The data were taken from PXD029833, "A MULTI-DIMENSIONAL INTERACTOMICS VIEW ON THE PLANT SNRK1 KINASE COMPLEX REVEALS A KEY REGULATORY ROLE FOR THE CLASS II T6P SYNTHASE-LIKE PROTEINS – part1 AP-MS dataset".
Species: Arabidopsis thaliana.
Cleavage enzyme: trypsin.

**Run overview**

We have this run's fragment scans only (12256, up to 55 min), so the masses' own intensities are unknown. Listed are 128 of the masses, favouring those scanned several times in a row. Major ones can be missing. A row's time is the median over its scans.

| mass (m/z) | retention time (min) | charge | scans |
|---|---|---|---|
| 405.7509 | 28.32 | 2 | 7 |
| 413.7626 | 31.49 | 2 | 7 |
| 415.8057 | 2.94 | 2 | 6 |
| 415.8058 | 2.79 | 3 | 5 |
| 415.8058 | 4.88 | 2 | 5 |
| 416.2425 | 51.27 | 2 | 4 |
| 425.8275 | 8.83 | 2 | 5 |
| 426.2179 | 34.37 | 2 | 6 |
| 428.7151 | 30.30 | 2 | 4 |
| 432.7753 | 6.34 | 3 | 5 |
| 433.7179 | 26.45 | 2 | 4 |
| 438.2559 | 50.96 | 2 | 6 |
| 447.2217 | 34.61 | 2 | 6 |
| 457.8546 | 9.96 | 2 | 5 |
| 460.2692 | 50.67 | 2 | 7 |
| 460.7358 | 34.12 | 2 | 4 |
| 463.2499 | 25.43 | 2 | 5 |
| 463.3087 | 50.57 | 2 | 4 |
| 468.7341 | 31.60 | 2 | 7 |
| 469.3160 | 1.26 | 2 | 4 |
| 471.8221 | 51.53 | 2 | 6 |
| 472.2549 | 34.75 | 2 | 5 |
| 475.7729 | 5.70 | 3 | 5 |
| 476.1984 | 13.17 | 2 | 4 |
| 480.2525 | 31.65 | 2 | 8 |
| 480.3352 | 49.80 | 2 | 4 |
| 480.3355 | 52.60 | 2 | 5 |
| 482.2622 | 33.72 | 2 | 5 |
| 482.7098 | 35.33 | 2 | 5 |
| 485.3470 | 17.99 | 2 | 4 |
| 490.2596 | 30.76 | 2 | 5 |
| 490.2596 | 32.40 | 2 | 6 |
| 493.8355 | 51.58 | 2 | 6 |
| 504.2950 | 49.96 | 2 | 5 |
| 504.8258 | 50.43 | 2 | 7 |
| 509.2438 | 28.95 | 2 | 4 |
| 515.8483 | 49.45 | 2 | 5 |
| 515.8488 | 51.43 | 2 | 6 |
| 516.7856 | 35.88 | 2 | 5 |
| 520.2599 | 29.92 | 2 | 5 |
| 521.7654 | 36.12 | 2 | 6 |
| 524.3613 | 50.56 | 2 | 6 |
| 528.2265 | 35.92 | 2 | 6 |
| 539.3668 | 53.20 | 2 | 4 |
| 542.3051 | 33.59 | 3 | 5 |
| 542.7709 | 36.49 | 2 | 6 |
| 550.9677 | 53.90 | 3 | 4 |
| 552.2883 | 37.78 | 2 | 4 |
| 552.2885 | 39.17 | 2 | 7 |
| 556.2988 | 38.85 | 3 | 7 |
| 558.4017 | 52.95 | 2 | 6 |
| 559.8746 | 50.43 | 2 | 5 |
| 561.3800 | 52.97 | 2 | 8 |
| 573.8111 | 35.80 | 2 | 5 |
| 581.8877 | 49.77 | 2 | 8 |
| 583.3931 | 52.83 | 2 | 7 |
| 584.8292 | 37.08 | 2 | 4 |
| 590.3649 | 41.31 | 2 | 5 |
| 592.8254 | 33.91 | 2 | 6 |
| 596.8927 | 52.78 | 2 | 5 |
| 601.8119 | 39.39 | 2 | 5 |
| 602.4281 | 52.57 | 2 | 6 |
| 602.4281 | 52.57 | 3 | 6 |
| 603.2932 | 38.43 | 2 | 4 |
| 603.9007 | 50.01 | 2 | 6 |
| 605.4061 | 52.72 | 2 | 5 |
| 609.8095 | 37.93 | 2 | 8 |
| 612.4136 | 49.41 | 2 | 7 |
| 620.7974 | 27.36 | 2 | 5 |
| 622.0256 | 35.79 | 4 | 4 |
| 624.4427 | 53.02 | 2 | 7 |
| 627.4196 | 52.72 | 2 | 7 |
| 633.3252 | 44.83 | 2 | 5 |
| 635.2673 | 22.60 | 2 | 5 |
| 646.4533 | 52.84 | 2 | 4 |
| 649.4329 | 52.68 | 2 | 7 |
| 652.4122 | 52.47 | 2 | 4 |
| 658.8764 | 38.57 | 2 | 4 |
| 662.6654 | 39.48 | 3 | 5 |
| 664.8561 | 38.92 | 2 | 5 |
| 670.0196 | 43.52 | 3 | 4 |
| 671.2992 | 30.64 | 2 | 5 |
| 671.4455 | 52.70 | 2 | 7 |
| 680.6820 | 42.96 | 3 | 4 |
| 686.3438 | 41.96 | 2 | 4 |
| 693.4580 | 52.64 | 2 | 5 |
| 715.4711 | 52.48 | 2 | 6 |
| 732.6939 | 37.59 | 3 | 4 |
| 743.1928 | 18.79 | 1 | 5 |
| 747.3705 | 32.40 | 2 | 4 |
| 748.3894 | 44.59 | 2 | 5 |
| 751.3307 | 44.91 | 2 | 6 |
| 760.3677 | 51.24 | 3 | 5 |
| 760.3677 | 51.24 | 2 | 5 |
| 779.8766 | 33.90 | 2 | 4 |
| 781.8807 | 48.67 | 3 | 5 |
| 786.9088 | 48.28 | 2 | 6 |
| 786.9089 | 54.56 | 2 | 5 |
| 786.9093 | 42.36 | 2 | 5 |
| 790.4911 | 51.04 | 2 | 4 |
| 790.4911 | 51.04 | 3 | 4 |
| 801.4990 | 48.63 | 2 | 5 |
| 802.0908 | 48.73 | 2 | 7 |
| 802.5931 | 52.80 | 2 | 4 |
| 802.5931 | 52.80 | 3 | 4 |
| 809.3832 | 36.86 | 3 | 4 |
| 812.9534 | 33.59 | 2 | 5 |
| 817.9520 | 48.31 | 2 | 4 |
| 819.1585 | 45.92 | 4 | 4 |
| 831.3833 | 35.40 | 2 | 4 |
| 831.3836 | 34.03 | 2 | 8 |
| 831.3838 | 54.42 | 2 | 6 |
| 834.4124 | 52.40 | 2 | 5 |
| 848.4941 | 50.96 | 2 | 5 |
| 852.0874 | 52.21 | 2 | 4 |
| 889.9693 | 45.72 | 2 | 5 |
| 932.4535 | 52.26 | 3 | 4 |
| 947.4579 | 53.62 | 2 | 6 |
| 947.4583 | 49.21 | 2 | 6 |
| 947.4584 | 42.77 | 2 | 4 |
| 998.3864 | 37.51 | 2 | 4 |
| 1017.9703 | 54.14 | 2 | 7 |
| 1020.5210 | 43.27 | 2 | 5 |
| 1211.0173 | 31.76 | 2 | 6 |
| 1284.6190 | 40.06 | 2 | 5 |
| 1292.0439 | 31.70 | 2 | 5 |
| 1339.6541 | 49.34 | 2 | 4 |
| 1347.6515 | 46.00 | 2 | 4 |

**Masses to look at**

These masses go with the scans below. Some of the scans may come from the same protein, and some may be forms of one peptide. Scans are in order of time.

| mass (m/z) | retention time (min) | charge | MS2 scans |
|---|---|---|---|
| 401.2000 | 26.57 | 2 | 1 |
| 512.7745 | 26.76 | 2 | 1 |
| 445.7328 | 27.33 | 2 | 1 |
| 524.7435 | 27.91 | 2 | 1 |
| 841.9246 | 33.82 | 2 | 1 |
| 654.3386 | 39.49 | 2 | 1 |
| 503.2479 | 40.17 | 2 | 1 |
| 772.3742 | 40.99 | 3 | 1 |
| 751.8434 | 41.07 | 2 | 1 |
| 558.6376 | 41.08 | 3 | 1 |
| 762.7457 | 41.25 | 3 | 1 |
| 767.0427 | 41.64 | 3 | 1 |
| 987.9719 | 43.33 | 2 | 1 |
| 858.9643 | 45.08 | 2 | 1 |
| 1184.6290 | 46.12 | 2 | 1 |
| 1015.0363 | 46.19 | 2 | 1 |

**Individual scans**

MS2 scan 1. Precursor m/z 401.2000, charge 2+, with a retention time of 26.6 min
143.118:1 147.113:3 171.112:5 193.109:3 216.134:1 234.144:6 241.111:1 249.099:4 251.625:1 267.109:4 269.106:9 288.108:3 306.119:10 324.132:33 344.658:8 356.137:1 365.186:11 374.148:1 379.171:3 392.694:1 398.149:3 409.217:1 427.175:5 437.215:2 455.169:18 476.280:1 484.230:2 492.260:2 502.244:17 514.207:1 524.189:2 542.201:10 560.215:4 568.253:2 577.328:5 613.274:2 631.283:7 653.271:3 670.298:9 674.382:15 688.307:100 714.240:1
Candidates:
1. IGEHMSK [high, 99%]
From: Heat shock 70 kDa protein 9, mitochondrial (HSP70-9, Q8GUM2)
Peak identities: 147.113 y1+; 234.144 y2+; 365.186 y3+; 502.244 y4+; 251.625 y4++; 631.283 y5+; 688.307 y6+; 344.658 y6++; 171.112 b2+; 437.215 b4+; 568.253 b5+; 216.134 y2-H2O+; 484.230 y4-H2O+; 613.274 y5-H2O+; 670.298 y6-H2O+; 143.118 a2+; 409.217 a4+; 241.111 int(HM-CO); 249.099 int(EH-H2O); 267.109 int(EH); 269.106 int(HM); 306.119 int(GEH-H2O); 324.132 int(GEH); 356.137 int(HMS); 398.149 int(EHM); 455.169 int(GEHM)

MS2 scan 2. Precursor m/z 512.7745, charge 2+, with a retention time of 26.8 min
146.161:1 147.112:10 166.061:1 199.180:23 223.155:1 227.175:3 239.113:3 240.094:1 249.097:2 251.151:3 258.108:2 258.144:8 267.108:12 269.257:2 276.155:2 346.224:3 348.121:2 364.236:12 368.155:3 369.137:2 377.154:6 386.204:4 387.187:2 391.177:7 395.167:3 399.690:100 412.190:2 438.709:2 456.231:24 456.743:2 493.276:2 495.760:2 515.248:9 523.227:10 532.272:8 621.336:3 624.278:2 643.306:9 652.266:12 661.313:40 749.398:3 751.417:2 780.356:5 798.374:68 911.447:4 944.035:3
Candidates:
1. LLHEQQEK [high, 99%]
From: RuvB-like protein 1 (RIN1, Q9FMR9)
Peak identities: 147.112 y1+; 276.155 y2+; 532.272 y4+; 661.313 y5+; 798.374 y6+; 399.690 y6++; 456.231 y7++; 227.175 b2+; 364.236 b3+; 493.276 b4+; 621.336 b5+; 749.398 b6+; 258.144 y2-H2O+; 386.204 y3-H2O+; 387.187 y3-NH3+; 515.248 y4-NH3+; 643.306 y5-H2O+; 780.356 y6-H2O+; 391.177 y6-NH3++; 346.224 b3-H2O+; 199.180 a2+; 223.155 int(LH-CO); 239.113 int(HE-CO); 249.097 int(HE-H2O); 251.151 int(LH); 258.108 int(EQ); 267.108 int(HE); 377.154 int(HEQ-H2O); 395.167 int(HEQ); 523.227 int(HEQQ)

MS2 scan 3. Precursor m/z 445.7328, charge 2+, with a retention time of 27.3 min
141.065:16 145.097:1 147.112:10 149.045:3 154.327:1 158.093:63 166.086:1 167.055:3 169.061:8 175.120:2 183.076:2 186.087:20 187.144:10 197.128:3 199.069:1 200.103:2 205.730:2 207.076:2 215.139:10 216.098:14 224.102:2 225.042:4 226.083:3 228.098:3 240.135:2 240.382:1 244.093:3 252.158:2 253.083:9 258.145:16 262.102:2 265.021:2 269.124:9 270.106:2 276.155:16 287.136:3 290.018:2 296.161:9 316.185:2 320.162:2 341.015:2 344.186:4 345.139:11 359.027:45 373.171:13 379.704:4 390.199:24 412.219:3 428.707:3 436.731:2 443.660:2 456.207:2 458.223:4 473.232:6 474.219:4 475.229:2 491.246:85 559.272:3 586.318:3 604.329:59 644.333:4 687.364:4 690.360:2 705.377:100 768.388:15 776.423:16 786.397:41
Candidates:
1. NATLTNEK [high, 99%]
From: Elongation factor 2 (LOS1, Q9ASR1)
Peak identities: 147.112 y1+; 276.155 y2+; 390.199 y3+; 491.246 y4+; 604.329 y5+; 705.377 y6+; 776.423 y7+; 186.087 b2+; 287.136 b3+; 258.145 y2-H2O+; 373.171 y3-NH3+; 473.232 y4-H2O+; 474.219 y4-NH3+; 586.318 y5-H2O+; 687.364 y6-H2O+; 344.186 y6-H2O++; 379.704 y7-H2O++; 169.061 b2-NH3+; 269.124 b3-H2O+; 270.106 b3-NH3+; 158.093 a2+; 436.731 precursor-H2O++; 187.144 int(TL-CO); 197.128 int(TL-H2O); 215.139 int(TL); 216.098 int(TN); 226.083 int(NE-H2O); 244.093 int(NE); 316.185 int(TLT); 345.139 int(TNE); 458.223 int(LTNE)

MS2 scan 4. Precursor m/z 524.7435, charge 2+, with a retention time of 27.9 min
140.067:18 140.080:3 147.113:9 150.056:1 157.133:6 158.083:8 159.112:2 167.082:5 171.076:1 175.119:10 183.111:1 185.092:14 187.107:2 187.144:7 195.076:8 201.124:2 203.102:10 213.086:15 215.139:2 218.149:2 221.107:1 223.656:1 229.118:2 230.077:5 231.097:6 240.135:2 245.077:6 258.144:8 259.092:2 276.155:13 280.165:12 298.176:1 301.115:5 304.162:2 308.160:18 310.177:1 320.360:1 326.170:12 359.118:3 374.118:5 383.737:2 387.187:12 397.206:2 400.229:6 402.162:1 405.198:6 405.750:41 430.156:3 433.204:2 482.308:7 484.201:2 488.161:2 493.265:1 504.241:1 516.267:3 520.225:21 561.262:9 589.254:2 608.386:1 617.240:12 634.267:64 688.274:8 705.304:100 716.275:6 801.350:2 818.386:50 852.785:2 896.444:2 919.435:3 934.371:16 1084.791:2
Candidates:
1. ETLANDEEK [high, 99%]
From: Chaperonin 60 subunit beta 3, chloroplastic (CPN60B3, C0Z361)
Peak identities: 147.113 y1+; 276.155 y2+; 405.198 y3+; 520.225 y4+; 634.267 y5+; 705.304 y6+; 818.386 y7+; 919.435 y8+; 231.097 b2+; 258.144 y2-H2O+; 387.187 y3-H2O+; 617.240 y5-NH3+; 688.274 y6-NH3+; 213.086 b2-H2O+; 326.170 b3-H2O+; 397.206 b4-H2O+; 203.102 a2+; 187.144 int(TL-CO); 215.139 int(TL); 230.077 int(ND); 245.077 int(DE); 259.092 int(EE); 301.115 int(AND); 359.118 int(NDE); 374.118 int(DEE); 430.156 int(ANDE); 488.161 int(NDEE)

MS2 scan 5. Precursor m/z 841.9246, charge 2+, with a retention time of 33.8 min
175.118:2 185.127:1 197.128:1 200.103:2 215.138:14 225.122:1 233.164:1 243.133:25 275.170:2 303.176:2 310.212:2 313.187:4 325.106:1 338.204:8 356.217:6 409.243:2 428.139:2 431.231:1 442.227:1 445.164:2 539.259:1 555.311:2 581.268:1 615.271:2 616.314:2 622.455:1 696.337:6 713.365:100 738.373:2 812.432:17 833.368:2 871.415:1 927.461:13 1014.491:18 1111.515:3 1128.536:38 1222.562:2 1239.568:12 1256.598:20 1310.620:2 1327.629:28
Candidates:
1. ELIAQNSDVPANQQR [high, 99%]
From: Ubiquitin domain-containing protein DSK2a (DSK2A, Q9SII9)
Peak identities: 175.118 y1+; 303.176 y2+; 431.231 y3+; 616.314 y5+; 713.365 y6+; 812.432 y7+; 927.461 y8+; 1014.491 y9+; 1128.536 y10+; 1256.598 y11+; 1327.629 y12+; 243.133 b2+; 356.217 b3+; 555.311 b5+; 871.415 b8+; 696.337 y6-NH3+; 1111.515 y10-NH3+; 1239.568 y11-NH3+; 225.122 b2-H2O+; 338.204 b3-H2O+; 409.243 b4-H2O+; 738.373 b7-H2O+; 215.138 a2+; 185.127 int(IA); 197.128 int(VP); 200.103 int(AQ); 313.187 int(IAQ); 445.164 int(QNSD)

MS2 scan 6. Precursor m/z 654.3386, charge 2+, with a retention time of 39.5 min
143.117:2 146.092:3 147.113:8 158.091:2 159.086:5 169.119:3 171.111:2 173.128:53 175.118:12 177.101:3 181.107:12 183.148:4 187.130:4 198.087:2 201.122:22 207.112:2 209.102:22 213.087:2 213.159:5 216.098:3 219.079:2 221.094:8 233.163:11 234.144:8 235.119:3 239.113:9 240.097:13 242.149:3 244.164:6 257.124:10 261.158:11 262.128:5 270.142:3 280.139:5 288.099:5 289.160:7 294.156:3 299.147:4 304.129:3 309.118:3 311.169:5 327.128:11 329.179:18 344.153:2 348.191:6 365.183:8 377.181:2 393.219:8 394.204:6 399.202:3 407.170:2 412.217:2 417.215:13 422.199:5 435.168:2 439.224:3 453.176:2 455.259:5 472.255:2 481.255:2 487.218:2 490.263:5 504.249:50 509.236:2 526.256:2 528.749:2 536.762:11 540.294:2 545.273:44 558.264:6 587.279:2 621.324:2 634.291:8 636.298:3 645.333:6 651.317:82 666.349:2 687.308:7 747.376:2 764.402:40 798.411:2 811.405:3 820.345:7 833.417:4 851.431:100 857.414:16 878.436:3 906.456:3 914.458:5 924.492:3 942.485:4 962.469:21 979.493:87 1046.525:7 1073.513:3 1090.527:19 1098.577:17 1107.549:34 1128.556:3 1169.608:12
Candidates:
1. SLQQSLFSQNR [high, 99%]
From: Ubiquitin domain-containing protein DSK2a (DSK2A, Q9SII9)
Peak identities: 175.118 y1+; 289.160 y2+; 417.215 y3+; 504.249 y4+; 651.317 y5+; 764.402 y6+; 851.431 y7+; 979.493 y8+; 1107.549 y9+; 201.122 b2+; 329.179 b3+; 158.091 y1-NH3+; 487.218 y4-NH3+; 634.291 y5-NH3+; 747.376 y6-NH3+; 833.417 y7-H2O+; 962.469 y8-NH3+; 1090.527 y9-NH3+; 545.273 y9-H2O++; 311.169 b3-H2O+; 439.224 b4-H2O+; 526.256 b5-H2O+; 173.128 a2+; 645.333 precursor-H2O++; 198.087 int(QS-H2O); 216.098 int(QS); 233.163 int(LF-CO); 242.149 int(LQ); 257.124 int(QQ); 261.158 int(LF); 344.153 int(QQS); 348.191 int(SLF)

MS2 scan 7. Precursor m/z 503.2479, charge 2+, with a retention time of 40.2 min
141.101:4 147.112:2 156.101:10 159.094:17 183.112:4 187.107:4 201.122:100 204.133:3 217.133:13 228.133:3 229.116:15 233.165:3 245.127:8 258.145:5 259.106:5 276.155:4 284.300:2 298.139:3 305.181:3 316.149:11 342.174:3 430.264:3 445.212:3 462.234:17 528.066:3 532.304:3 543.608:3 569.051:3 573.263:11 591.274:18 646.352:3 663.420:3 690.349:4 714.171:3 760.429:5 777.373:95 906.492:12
Candidates:
1. DISVEWEK [high, 99%]
Peak identities: 147.112 y1+; 276.155 y2+; 462.234 y3+; 591.274 y4+; 690.349 y5+; 777.373 y6+; 229.116 b2+; 316.149 b3+; 258.145 y2-H2O+; 445.212 y3-NH3+; 573.263 y4-H2O+; 298.139 b3-H2O+; 201.122 a2+; 187.107 int(SV); 159.094 immonium W

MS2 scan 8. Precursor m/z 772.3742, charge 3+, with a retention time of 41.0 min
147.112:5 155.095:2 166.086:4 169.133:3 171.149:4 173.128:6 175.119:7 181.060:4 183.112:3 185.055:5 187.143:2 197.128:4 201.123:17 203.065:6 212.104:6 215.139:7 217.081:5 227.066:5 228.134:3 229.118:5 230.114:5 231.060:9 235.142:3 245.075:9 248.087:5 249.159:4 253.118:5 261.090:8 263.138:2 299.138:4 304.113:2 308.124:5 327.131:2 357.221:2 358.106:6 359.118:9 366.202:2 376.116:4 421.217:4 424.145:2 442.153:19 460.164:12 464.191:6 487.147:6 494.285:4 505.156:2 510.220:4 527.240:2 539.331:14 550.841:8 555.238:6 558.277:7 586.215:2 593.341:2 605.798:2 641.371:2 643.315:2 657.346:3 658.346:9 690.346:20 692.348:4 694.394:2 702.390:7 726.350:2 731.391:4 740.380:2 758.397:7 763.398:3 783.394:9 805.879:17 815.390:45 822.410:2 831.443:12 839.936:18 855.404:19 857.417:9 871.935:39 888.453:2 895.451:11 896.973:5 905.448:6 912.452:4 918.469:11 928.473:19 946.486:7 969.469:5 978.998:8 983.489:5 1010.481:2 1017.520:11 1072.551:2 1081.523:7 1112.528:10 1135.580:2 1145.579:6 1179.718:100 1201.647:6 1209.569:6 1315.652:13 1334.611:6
Candidates:
1. DDQTLLSYGLQADHTVHM[Oxidation]VR [high, 99%]
From: Ubiquitin domain-containing protein DSK2a (DSK2A, Q9SII9)
Peak identities: 175.119 y1+; 421.217 y3+; 558.277 y4+; 657.346 y5+; 758.397 y6+; 895.451 y7+; 1010.481 y8+; 1081.523 y9+; 1209.569 y10+; 690.346 y12++; 815.390 y14++; 871.935 y15++; 928.473 y16++; 978.998 y17++; 231.060 b2+; 359.118 b3+; 460.164 b4+; 357.221 y3-CH4SO+; 694.394 y6-CH4SO+; 740.380 y6-H2O+; 946.486 y8-CH4SO+; 1017.520 y9-CH4SO+; 1145.579 y10-CH4SO+; 658.346 y12-CH4SO++; 783.394 y14-CH4SO++; 839.936 y15-CH4SO++; 442.153 b4-H2O+; 555.238 b5-H2O+; 203.065 a2+; 308.124 int(SYG)

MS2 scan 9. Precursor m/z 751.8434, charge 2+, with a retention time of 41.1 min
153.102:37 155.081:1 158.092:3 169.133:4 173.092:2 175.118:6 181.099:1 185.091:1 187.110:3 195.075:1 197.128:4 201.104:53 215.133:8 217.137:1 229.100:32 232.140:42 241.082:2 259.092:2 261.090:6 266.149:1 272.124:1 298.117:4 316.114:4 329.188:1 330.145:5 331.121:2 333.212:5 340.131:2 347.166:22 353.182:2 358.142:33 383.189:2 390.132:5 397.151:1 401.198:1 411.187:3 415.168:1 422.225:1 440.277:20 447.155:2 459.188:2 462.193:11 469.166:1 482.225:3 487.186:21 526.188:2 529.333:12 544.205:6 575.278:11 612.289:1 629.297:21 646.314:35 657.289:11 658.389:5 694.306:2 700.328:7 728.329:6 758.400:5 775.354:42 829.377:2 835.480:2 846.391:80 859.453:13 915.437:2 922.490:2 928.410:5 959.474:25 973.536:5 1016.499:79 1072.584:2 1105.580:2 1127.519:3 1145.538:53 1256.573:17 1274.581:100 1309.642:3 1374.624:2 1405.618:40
Candidates:
1. PMEEGLAEAIDDGR [high, 99%]
From: Elongation factor 2 (LOS1, Q9ASR1)
Peak identities: 175.118 y1+; 232.140 y2+; 347.166 y3+; 462.193 y4+; 575.278 y5+; 646.314 y6+; 775.354 y7+; 846.391 y8+; 959.474 y9+; 1016.499 y10+; 1145.538 y11+; 1274.581 y12+; 1405.618 y13+; 229.100 b2+; 358.142 b3+; 487.186 b4+; 544.205 b5+; 657.289 b6+; 728.329 b7+; 928.410 b9+; 158.092 y1-NH3+; 1127.519 y11-H2O+; 1256.573 y12-H2O+; 694.306 y13-H2O++; 340.131 b3-H2O+; 201.104 a2+; 330.145 a3+; 459.188 a4+; 629.297 a6+; 700.328 a7+; 241.082 int(EE-H2O); 259.092 int(EE); 261.090 int(ME); 272.124 int(AEA); 316.114 int(EEG); 390.132 int(MEE); 447.155 int(MEEG)

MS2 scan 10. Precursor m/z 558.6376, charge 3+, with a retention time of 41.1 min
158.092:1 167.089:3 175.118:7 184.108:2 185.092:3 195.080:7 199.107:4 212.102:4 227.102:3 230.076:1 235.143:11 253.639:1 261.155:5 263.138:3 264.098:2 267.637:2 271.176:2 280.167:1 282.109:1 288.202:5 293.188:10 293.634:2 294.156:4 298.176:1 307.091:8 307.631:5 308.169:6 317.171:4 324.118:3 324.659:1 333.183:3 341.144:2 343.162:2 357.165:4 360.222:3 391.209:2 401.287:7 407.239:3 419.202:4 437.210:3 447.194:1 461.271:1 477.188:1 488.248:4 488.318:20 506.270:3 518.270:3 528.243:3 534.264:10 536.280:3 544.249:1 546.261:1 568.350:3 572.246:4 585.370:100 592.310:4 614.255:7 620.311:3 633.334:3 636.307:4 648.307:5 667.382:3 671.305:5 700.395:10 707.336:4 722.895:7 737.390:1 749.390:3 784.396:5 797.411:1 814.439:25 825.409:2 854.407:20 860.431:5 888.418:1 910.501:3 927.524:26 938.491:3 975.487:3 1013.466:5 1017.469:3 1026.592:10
Candidates:
1. NPELGHVLNDPSILR [high, 99%]
From: Ubiquitin domain-containing protein DSK2a (DSK2A, Q9SII9) (or a close relative)
Peak identities: 175.118 y1+; 288.202 y2+; 401.287 y3+; 488.318 y4+; 585.370 y5+; 293.188 y5++; 700.395 y6+; 814.439 y7+; 927.524 y8+; 1026.592 y9+; 667.382 y12++; 212.102 b2+; 341.144 b3+; 648.307 b6+; 324.659 b6++; 158.092 y1-NH3+; 271.176 y2-NH3+; 797.411 y7-NH3+; 910.501 y8-NH3+; 722.895 y13-H2O++; 324.118 b3-NH3+; 184.108 a2+; 620.311 a6+; 185.092 int(PS); 199.107 int(PE-CO); 227.102 int(PE); 230.076 int(ND); 280.167 int(PSI-H2O); 294.156 int(GHV); 298.176 int(PSI); 308.169 int(LGH); 343.162 int(LND); 407.239 int(LGHV); 437.210 int(ELGH); 534.264 int(PELGH); 633.334 int(PELGHV)

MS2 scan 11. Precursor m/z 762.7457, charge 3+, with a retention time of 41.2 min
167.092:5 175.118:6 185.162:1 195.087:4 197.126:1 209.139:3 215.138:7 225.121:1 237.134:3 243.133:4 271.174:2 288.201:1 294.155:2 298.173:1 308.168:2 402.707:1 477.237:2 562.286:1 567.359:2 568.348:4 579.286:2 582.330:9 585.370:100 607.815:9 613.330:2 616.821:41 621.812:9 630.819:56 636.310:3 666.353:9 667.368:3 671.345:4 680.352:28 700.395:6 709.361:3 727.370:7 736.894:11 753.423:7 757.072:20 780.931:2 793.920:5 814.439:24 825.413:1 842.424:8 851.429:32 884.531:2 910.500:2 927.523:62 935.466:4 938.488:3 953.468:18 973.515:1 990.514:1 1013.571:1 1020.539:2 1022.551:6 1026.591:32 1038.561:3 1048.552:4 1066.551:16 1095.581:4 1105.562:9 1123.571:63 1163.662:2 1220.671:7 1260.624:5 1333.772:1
Relative to scan 10, the neutral mass is about 612.32 Da heavier. Shared peaks include scan 10's y1+, y2+, y5+, y6+, y7+, y8+ and y9+. Shifted by that mass, divided by the ion's charge: scan 10's b3+ to 953.468 (b8+ here), b6+ to 1260.624 (b11+ here), b6++ to 630.819 (b11++ here).
Candidates:
1. ELVDRNPELGHVLNDPSILR [high, 99%]
From: Ubiquitin domain-containing protein DSK2a (DSK2A, Q9SII9) (or a close relative)
Peak identities: 175.118 y1+; 288.201 y2+; 585.370 y5+; 700.395 y6+; 814.439 y7+; 927.523 y8+; 1026.591 y9+; 582.330 y10++; 1220.671 y11+; 1022.551 y18++; 243.133 b2+; 613.330 b5+; 727.370 b6+; 953.468 b8+; 477.237 b8++; 1066.551 b9+; 1123.571 b10+; 562.286 b10++; 1260.624 b11+; 630.819 b11++; 680.352 b12++; 736.894 b13++; 793.920 b14++; 851.429 b15++; 271.174 y2-NH3+; 567.359 y5-H2O+; 568.348 y5-NH3+; 910.500 y8-NH3+; 225.121 b2-H2O+; 709.361 b6-H2O+; 1105.562 b10-H2O+; 621.812 b11-H2O++; 671.345 b12-H2O++; 842.424 b15-H2O++; 215.138 a2+; 1038.561 a9+; 1095.581 a10+; 757.072 precursor-NH3+++; 167.092 int(GH-CO); 195.087 int(GH); 209.139 int(HV-CO); 237.134 int(HV); 294.155 int(GHV); 298.173 int(PSI)

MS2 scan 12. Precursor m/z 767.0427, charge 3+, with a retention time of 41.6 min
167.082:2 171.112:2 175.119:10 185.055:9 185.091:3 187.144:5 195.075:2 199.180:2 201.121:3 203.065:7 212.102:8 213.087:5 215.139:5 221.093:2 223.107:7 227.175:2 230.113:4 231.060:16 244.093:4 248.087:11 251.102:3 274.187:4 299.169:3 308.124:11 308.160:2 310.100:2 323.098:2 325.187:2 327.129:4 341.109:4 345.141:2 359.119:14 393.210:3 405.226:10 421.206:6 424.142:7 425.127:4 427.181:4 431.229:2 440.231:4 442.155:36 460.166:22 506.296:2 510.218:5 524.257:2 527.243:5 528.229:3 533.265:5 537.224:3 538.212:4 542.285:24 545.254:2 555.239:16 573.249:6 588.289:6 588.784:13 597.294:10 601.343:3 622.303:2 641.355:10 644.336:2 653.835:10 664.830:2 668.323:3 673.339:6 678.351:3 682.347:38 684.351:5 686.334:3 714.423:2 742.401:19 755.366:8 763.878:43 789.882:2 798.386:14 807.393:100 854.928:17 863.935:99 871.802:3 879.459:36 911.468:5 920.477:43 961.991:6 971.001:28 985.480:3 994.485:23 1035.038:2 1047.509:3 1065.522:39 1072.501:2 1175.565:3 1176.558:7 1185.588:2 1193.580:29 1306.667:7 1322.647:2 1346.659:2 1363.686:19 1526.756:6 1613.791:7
Relative to scan 8, the neutral mass is about 15.99 Da lighter. The peaks in common include scan 8's b2+, b3+, b4+ and y1+. Moved by the same mass: scan 8's y3+ to 405.226, y4+ to 542.285, y5+ to 641.355, y6+ to 742.401, y7+ to 879.459.
Candidates:
1. DDQTLLSYGLQADHTVHMVR [high, 99%]
From: Ubiquitin domain-containing protein DSK2a (DSK2A, Q9SII9)
Peak identities: 175.119 y1+; 274.187 y2+; 405.226 y3+; 542.285 y4+; 641.355 y5+; 742.401 y6+; 879.459 y7+; 440.231 y7++; 994.485 y8+; 1065.522 y9+; 533.265 y9++; 1193.580 y10+; 597.294 y10++; 1306.667 y11+; 653.835 y11++; 1363.686 y12+; 682.347 y12++; 1526.756 y13+; 763.878 y13++; 1613.791 y14+; 807.393 y14++; 863.935 y15++; 920.477 y16++; 971.001 y17++; 1035.038 y18++; 231.060 b2+; 359.119 b3+; 460.166 b4+; 573.249 b5+; 686.334 b6+; 431.229 y7-H2O++; 1047.509 y9-H2O+; 524.257 y9-H2O++; 1175.565 y10-H2O+; 1176.558 y10-NH3+; 588.289 y10-H2O++; 588.784 y10-NH3++; 1346.659 y12-NH3+; 673.339 y12-H2O++; 798.386 y14-H2O++; 854.928 y15-H2O++; 911.468 y16-H2O++; 961.991 y17-H2O++; 341.109 b3-H2O+; 442.155 b4-H2O+; 555.239 b5-H2O+; 668.323 b6-H2O+; 203.065 a2+; 545.254 a5+; 171.112 int(GL); 187.144 int(TL-CO); 199.180 int(LL-CO); 201.121 int(LS); 212.102 int(QT-H2O); 215.139 int(TL); 221.093 int(YG); 223.107 int(SY-CO); 227.175 int(LL); 230.113 int(QT); 244.093 int(DQ); 251.102 int(SY); 299.169 int(GLQ); 308.124 int(SYG); 327.129 int(DQT-H2O); 345.141 int(DQT); 421.206 int(LSYG)

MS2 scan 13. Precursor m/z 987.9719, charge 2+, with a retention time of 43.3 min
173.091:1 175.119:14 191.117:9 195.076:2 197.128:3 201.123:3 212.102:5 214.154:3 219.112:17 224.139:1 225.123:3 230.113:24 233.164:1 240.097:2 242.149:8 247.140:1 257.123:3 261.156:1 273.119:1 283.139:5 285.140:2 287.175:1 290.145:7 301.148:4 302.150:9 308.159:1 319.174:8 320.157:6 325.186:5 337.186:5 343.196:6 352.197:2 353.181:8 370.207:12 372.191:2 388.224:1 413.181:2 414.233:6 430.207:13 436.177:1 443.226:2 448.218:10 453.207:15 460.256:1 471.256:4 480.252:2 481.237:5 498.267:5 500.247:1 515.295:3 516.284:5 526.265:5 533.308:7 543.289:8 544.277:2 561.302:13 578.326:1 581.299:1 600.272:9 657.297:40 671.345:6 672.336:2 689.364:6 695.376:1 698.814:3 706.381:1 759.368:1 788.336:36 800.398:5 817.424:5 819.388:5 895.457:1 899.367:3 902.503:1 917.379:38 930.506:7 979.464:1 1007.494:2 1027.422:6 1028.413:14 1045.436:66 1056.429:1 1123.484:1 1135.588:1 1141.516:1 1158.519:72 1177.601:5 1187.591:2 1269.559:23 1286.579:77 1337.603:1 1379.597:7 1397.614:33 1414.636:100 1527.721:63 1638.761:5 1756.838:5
Candidates:
1. FATQLQQLQEMGFYDR [high, 99%]
From: Ubiquitin domain-containing protein DSK2a (DSK2A, Q9SII9)
Peak identities: 175.119 y1+; 290.145 y2+; 453.207 y3+; 600.272 y4+; 657.297 y5+; 788.336 y6+; 917.379 y7+; 1045.436 y8+; 1158.519 y9+; 1286.579 y10+; 1414.636 y11+; 1527.721 y12+; 1756.838 y14+; 219.112 b2+; 320.157 b3+; 448.218 b4+; 561.302 b5+; 689.364 b6+; 817.424 b7+; 930.506 b8+; 1187.591 b10+; 273.119 y2-NH3+; 436.177 y3-NH3+; 899.367 y7-H2O+; 1027.422 y8-H2O+; 1028.413 y8-NH3+; 1269.559 y10-NH3+; 1397.614 y11-NH3+; 698.814 y11-H2O++; 1638.761 y13-NH3+; 819.388 y13-H2O++; 302.150 b3-H2O+; 430.207 b4-H2O+; 543.289 b5-H2O+; 544.277 b5-NH3+; 671.345 b6-H2O+; 672.336 b6-NH3+; 800.398 b7-NH3+; 191.117 a2+; 533.308 a5+; 902.503 a8+; 979.464 precursor-NH3++; 173.091 int(AT); 212.102 int(TQ-H2O); 214.154 int(QL-CO); 230.113 int(TQ); 242.149 int(QL); 257.123 int(QQ); 283.139 int(ATQ-H2O); 301.148 int(ATQ); 325.186 int(TQL-H2O); 343.196 int(TQL); 370.207 int(QLQ); 414.233 int(ATQL); 471.256 int(TQLQ); 498.267 int(QLQQ)

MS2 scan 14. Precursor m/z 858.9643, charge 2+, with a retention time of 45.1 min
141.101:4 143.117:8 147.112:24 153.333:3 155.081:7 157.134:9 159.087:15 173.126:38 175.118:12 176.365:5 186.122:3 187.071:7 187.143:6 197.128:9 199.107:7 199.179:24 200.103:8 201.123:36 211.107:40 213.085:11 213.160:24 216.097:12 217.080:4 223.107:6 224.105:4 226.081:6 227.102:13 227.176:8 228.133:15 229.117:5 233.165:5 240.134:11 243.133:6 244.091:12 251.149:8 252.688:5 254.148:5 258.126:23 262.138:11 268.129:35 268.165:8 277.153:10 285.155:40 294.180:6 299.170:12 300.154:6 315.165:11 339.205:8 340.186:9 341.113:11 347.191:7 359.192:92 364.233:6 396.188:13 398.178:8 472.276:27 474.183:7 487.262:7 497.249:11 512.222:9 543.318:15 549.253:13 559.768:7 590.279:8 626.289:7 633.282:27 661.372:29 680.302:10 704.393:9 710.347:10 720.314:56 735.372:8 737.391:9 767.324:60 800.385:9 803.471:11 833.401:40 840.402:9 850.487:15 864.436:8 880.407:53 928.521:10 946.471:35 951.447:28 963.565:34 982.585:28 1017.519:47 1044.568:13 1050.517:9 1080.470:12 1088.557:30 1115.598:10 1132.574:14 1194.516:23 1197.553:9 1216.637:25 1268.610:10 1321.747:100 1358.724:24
Candidates:
1. LD[Dehydrated]GQPELFIHIIPDK [fairly high, 85%]
From: Heat shock protein 90-2 (HSP90-2, P55737) (or a close relative)
Peak identities: 147.112 y1+; 262.138 y2+; 359.192 y3+; 472.276 y4+; 1321.747 y11+; 661.372 y11++; 211.107 b2+; 268.129 b3+; 396.188 b4+; 735.372 b7+; 1132.574 b10+; 240.134 a3+; 340.186 int(PEL); 364.233 int(IHI); 737.391 int(PELFIH)

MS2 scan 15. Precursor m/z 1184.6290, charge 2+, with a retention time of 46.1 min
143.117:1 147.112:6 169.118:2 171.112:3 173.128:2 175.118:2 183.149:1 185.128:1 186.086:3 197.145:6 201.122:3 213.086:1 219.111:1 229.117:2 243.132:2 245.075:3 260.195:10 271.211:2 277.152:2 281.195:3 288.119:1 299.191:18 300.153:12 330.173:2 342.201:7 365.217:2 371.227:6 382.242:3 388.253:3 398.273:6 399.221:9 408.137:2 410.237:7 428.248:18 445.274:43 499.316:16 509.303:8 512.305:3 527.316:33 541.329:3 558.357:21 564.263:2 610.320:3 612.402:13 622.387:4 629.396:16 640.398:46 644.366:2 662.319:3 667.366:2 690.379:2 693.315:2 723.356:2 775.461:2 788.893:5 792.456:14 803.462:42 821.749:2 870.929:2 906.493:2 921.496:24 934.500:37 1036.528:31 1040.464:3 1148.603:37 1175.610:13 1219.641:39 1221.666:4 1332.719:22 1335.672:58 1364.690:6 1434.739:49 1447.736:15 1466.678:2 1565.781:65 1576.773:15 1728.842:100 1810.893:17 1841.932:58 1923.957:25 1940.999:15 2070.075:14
Candidates:
1. KGIEVLYMVDAIDEYAIGQLK [high, 99%]
From: Heat shock protein 90-2 (HSP90-2, P55737) (or a close relative)
Peak identities: 147.112 y1+; 260.195 y2+; 388.253 y3+; 445.274 y4+; 558.357 y5+; 629.396 y6+; 792.456 y7+; 921.496 y8+; 1036.528 y9+; 1335.672 y12+; 1434.739 y13+; 1565.781 y14+; 1728.842 y15+; 1841.932 y16+; 1940.999 y17+; 428.248 b4+; 527.316 b5+; 640.398 b6+; 803.462 b7+; 934.500 b8+; 1148.603 b10+; 1219.641 b11+; 610.320 b11++; 1332.719 b12+; 1447.736 b13+; 1576.773 b14+; 788.893 b14++; 1810.893 b16+; 1923.957 b17+; 371.227 y3-NH3+; 541.329 y5-NH3+; 281.195 b3-H2O+; 410.237 b4-H2O+; 509.303 b5-H2O+; 622.387 b6-H2O+; 271.211 a3+; 612.402 a6+; 775.461 a7+; 1175.610 precursor-H2O++; 143.117 int(GI-CO); 171.112 int(GI); 185.128 int(AI); 186.086 int(GQ); 201.122 int(EV-CO); 229.117 int(EV); 243.132 int(IE); 245.075 int(DE); 277.152 int(LY); 300.153 int(GIE); 342.201 int(IEV); 399.221 int(GIEV); 408.137 int(DEY)

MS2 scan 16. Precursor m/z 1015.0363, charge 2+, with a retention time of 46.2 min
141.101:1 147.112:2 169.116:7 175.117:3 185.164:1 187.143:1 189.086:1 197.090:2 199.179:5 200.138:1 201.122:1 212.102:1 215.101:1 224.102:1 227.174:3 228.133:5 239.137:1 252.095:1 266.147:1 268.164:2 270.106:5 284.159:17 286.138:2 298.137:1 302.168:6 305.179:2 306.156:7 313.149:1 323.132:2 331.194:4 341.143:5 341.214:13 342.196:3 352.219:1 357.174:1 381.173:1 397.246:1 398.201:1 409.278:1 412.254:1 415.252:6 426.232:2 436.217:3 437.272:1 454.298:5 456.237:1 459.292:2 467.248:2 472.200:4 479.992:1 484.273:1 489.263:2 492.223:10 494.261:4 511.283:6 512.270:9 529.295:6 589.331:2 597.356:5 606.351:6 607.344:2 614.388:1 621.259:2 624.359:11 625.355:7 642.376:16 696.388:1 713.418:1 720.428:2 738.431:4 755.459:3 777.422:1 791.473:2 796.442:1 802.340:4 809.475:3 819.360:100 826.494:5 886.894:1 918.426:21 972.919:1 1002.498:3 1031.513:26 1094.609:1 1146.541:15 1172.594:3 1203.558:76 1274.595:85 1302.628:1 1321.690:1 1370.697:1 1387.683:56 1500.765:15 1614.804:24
Candidates:
1. STLLNLLAGDLVPTEGEMR [high, 99%]
From: ABC transporter F family member 4 (ABCF4, Q9M1H3)
Peak identities: 175.117 y1+; 306.156 y2+; 492.223 y4+; 621.259 y5+; 819.360 y7+; 918.426 y8+; 1031.513 y9+; 1146.541 y10+; 1203.558 y11+; 1274.595 y12+; 1387.683 y13+; 1500.765 y14+; 1614.804 y15+; 189.086 b2+; 302.168 b3+; 415.252 b4+; 529.295 b5+; 642.376 b6+; 755.459 b7+; 826.494 b8+; 802.340 y7-NH3+; 284.159 b3-H2O+; 397.246 b4-H2O+; 511.283 b5-H2O+; 512.270 b5-NH3+; 624.359 b6-H2O+; 625.355 b6-NH3+; 738.431 b7-NH3+; 809.475 b8-NH3+; 1094.609 b11-NH3+; 199.179 int(LL-CO); 200.138 int(LN-CO); 227.174 int(LL); 228.133 int(LN); 286.138 int(GDL); 341.214 int(LLN); 357.174 int(LAGD); 412.254 int(NLLA); 454.298 int(LLNL)

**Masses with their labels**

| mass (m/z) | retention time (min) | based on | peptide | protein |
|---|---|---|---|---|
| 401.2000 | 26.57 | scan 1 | IGEHMSK | HSP70-9 |
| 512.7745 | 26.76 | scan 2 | LLHEQQEK | RIN1 |
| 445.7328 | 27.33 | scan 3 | NATLTNEK | LOS1 |
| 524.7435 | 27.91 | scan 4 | ETLANDEEK | CPN60B3 |
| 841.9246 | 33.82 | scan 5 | ELIAQNSDVPANQQR | DSK2A |
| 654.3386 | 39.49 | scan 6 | SLQQSLFSQNR | DSK2A |
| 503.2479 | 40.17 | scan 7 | DISVEWEK | - |
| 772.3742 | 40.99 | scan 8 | DDQTLLSYGLQADHTVHM[Oxidation]VR | DSK2A |
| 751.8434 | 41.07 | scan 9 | PMEEGLAEAIDDGR | LOS1 |
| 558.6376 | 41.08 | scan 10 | NPELGHVLNDPSILR | DSK2A (or a close relative) |
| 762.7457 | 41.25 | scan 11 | ELVDRNPELGHVLNDPSILR | DSK2A (or a close relative) |
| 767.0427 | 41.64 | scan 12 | DDQTLLSYGLQADHTVHMVR | DSK2A |
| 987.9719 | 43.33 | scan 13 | FATQLQQLQEMGFYDR | DSK2A |
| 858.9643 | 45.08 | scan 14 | LD[Dehydrated]GQPELFIHIIPDK | HSP90-2 (or a close relative) |
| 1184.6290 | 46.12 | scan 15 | KGIEVLYMVDAIDEYAIGQLK | HSP90-2 (or a close relative) |
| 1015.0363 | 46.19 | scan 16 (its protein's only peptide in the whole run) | STLLNLLAGDLVPTEGEMR | ABCF4 (rests on one peptide) |

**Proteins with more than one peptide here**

- Scans 3 and 9: 2 peptides of Elongation factor 2 (LOS1, Q9ASR1). These scans cover residues 464-471 and 593-606 of its 843 residues.
- Scans 5, 6, 8, 10, 11, 12 and 13: 6 peptides of Ubiquitin domain-containing protein DSK2a (DSK2A, Q9SII9). These scans cover residues 45-59, 69-88, 197-216, 435-445 and 496-511 of its 538 residues. 2 of the peptides could also come from a close relative.
- Scans 14 and 15: 2 peptides of Heat shock protein 90-2 (HSP90-2, P55737). These scans cover residues 57-71 and 485-505 of its 699 residues. Each could also come from a close relative.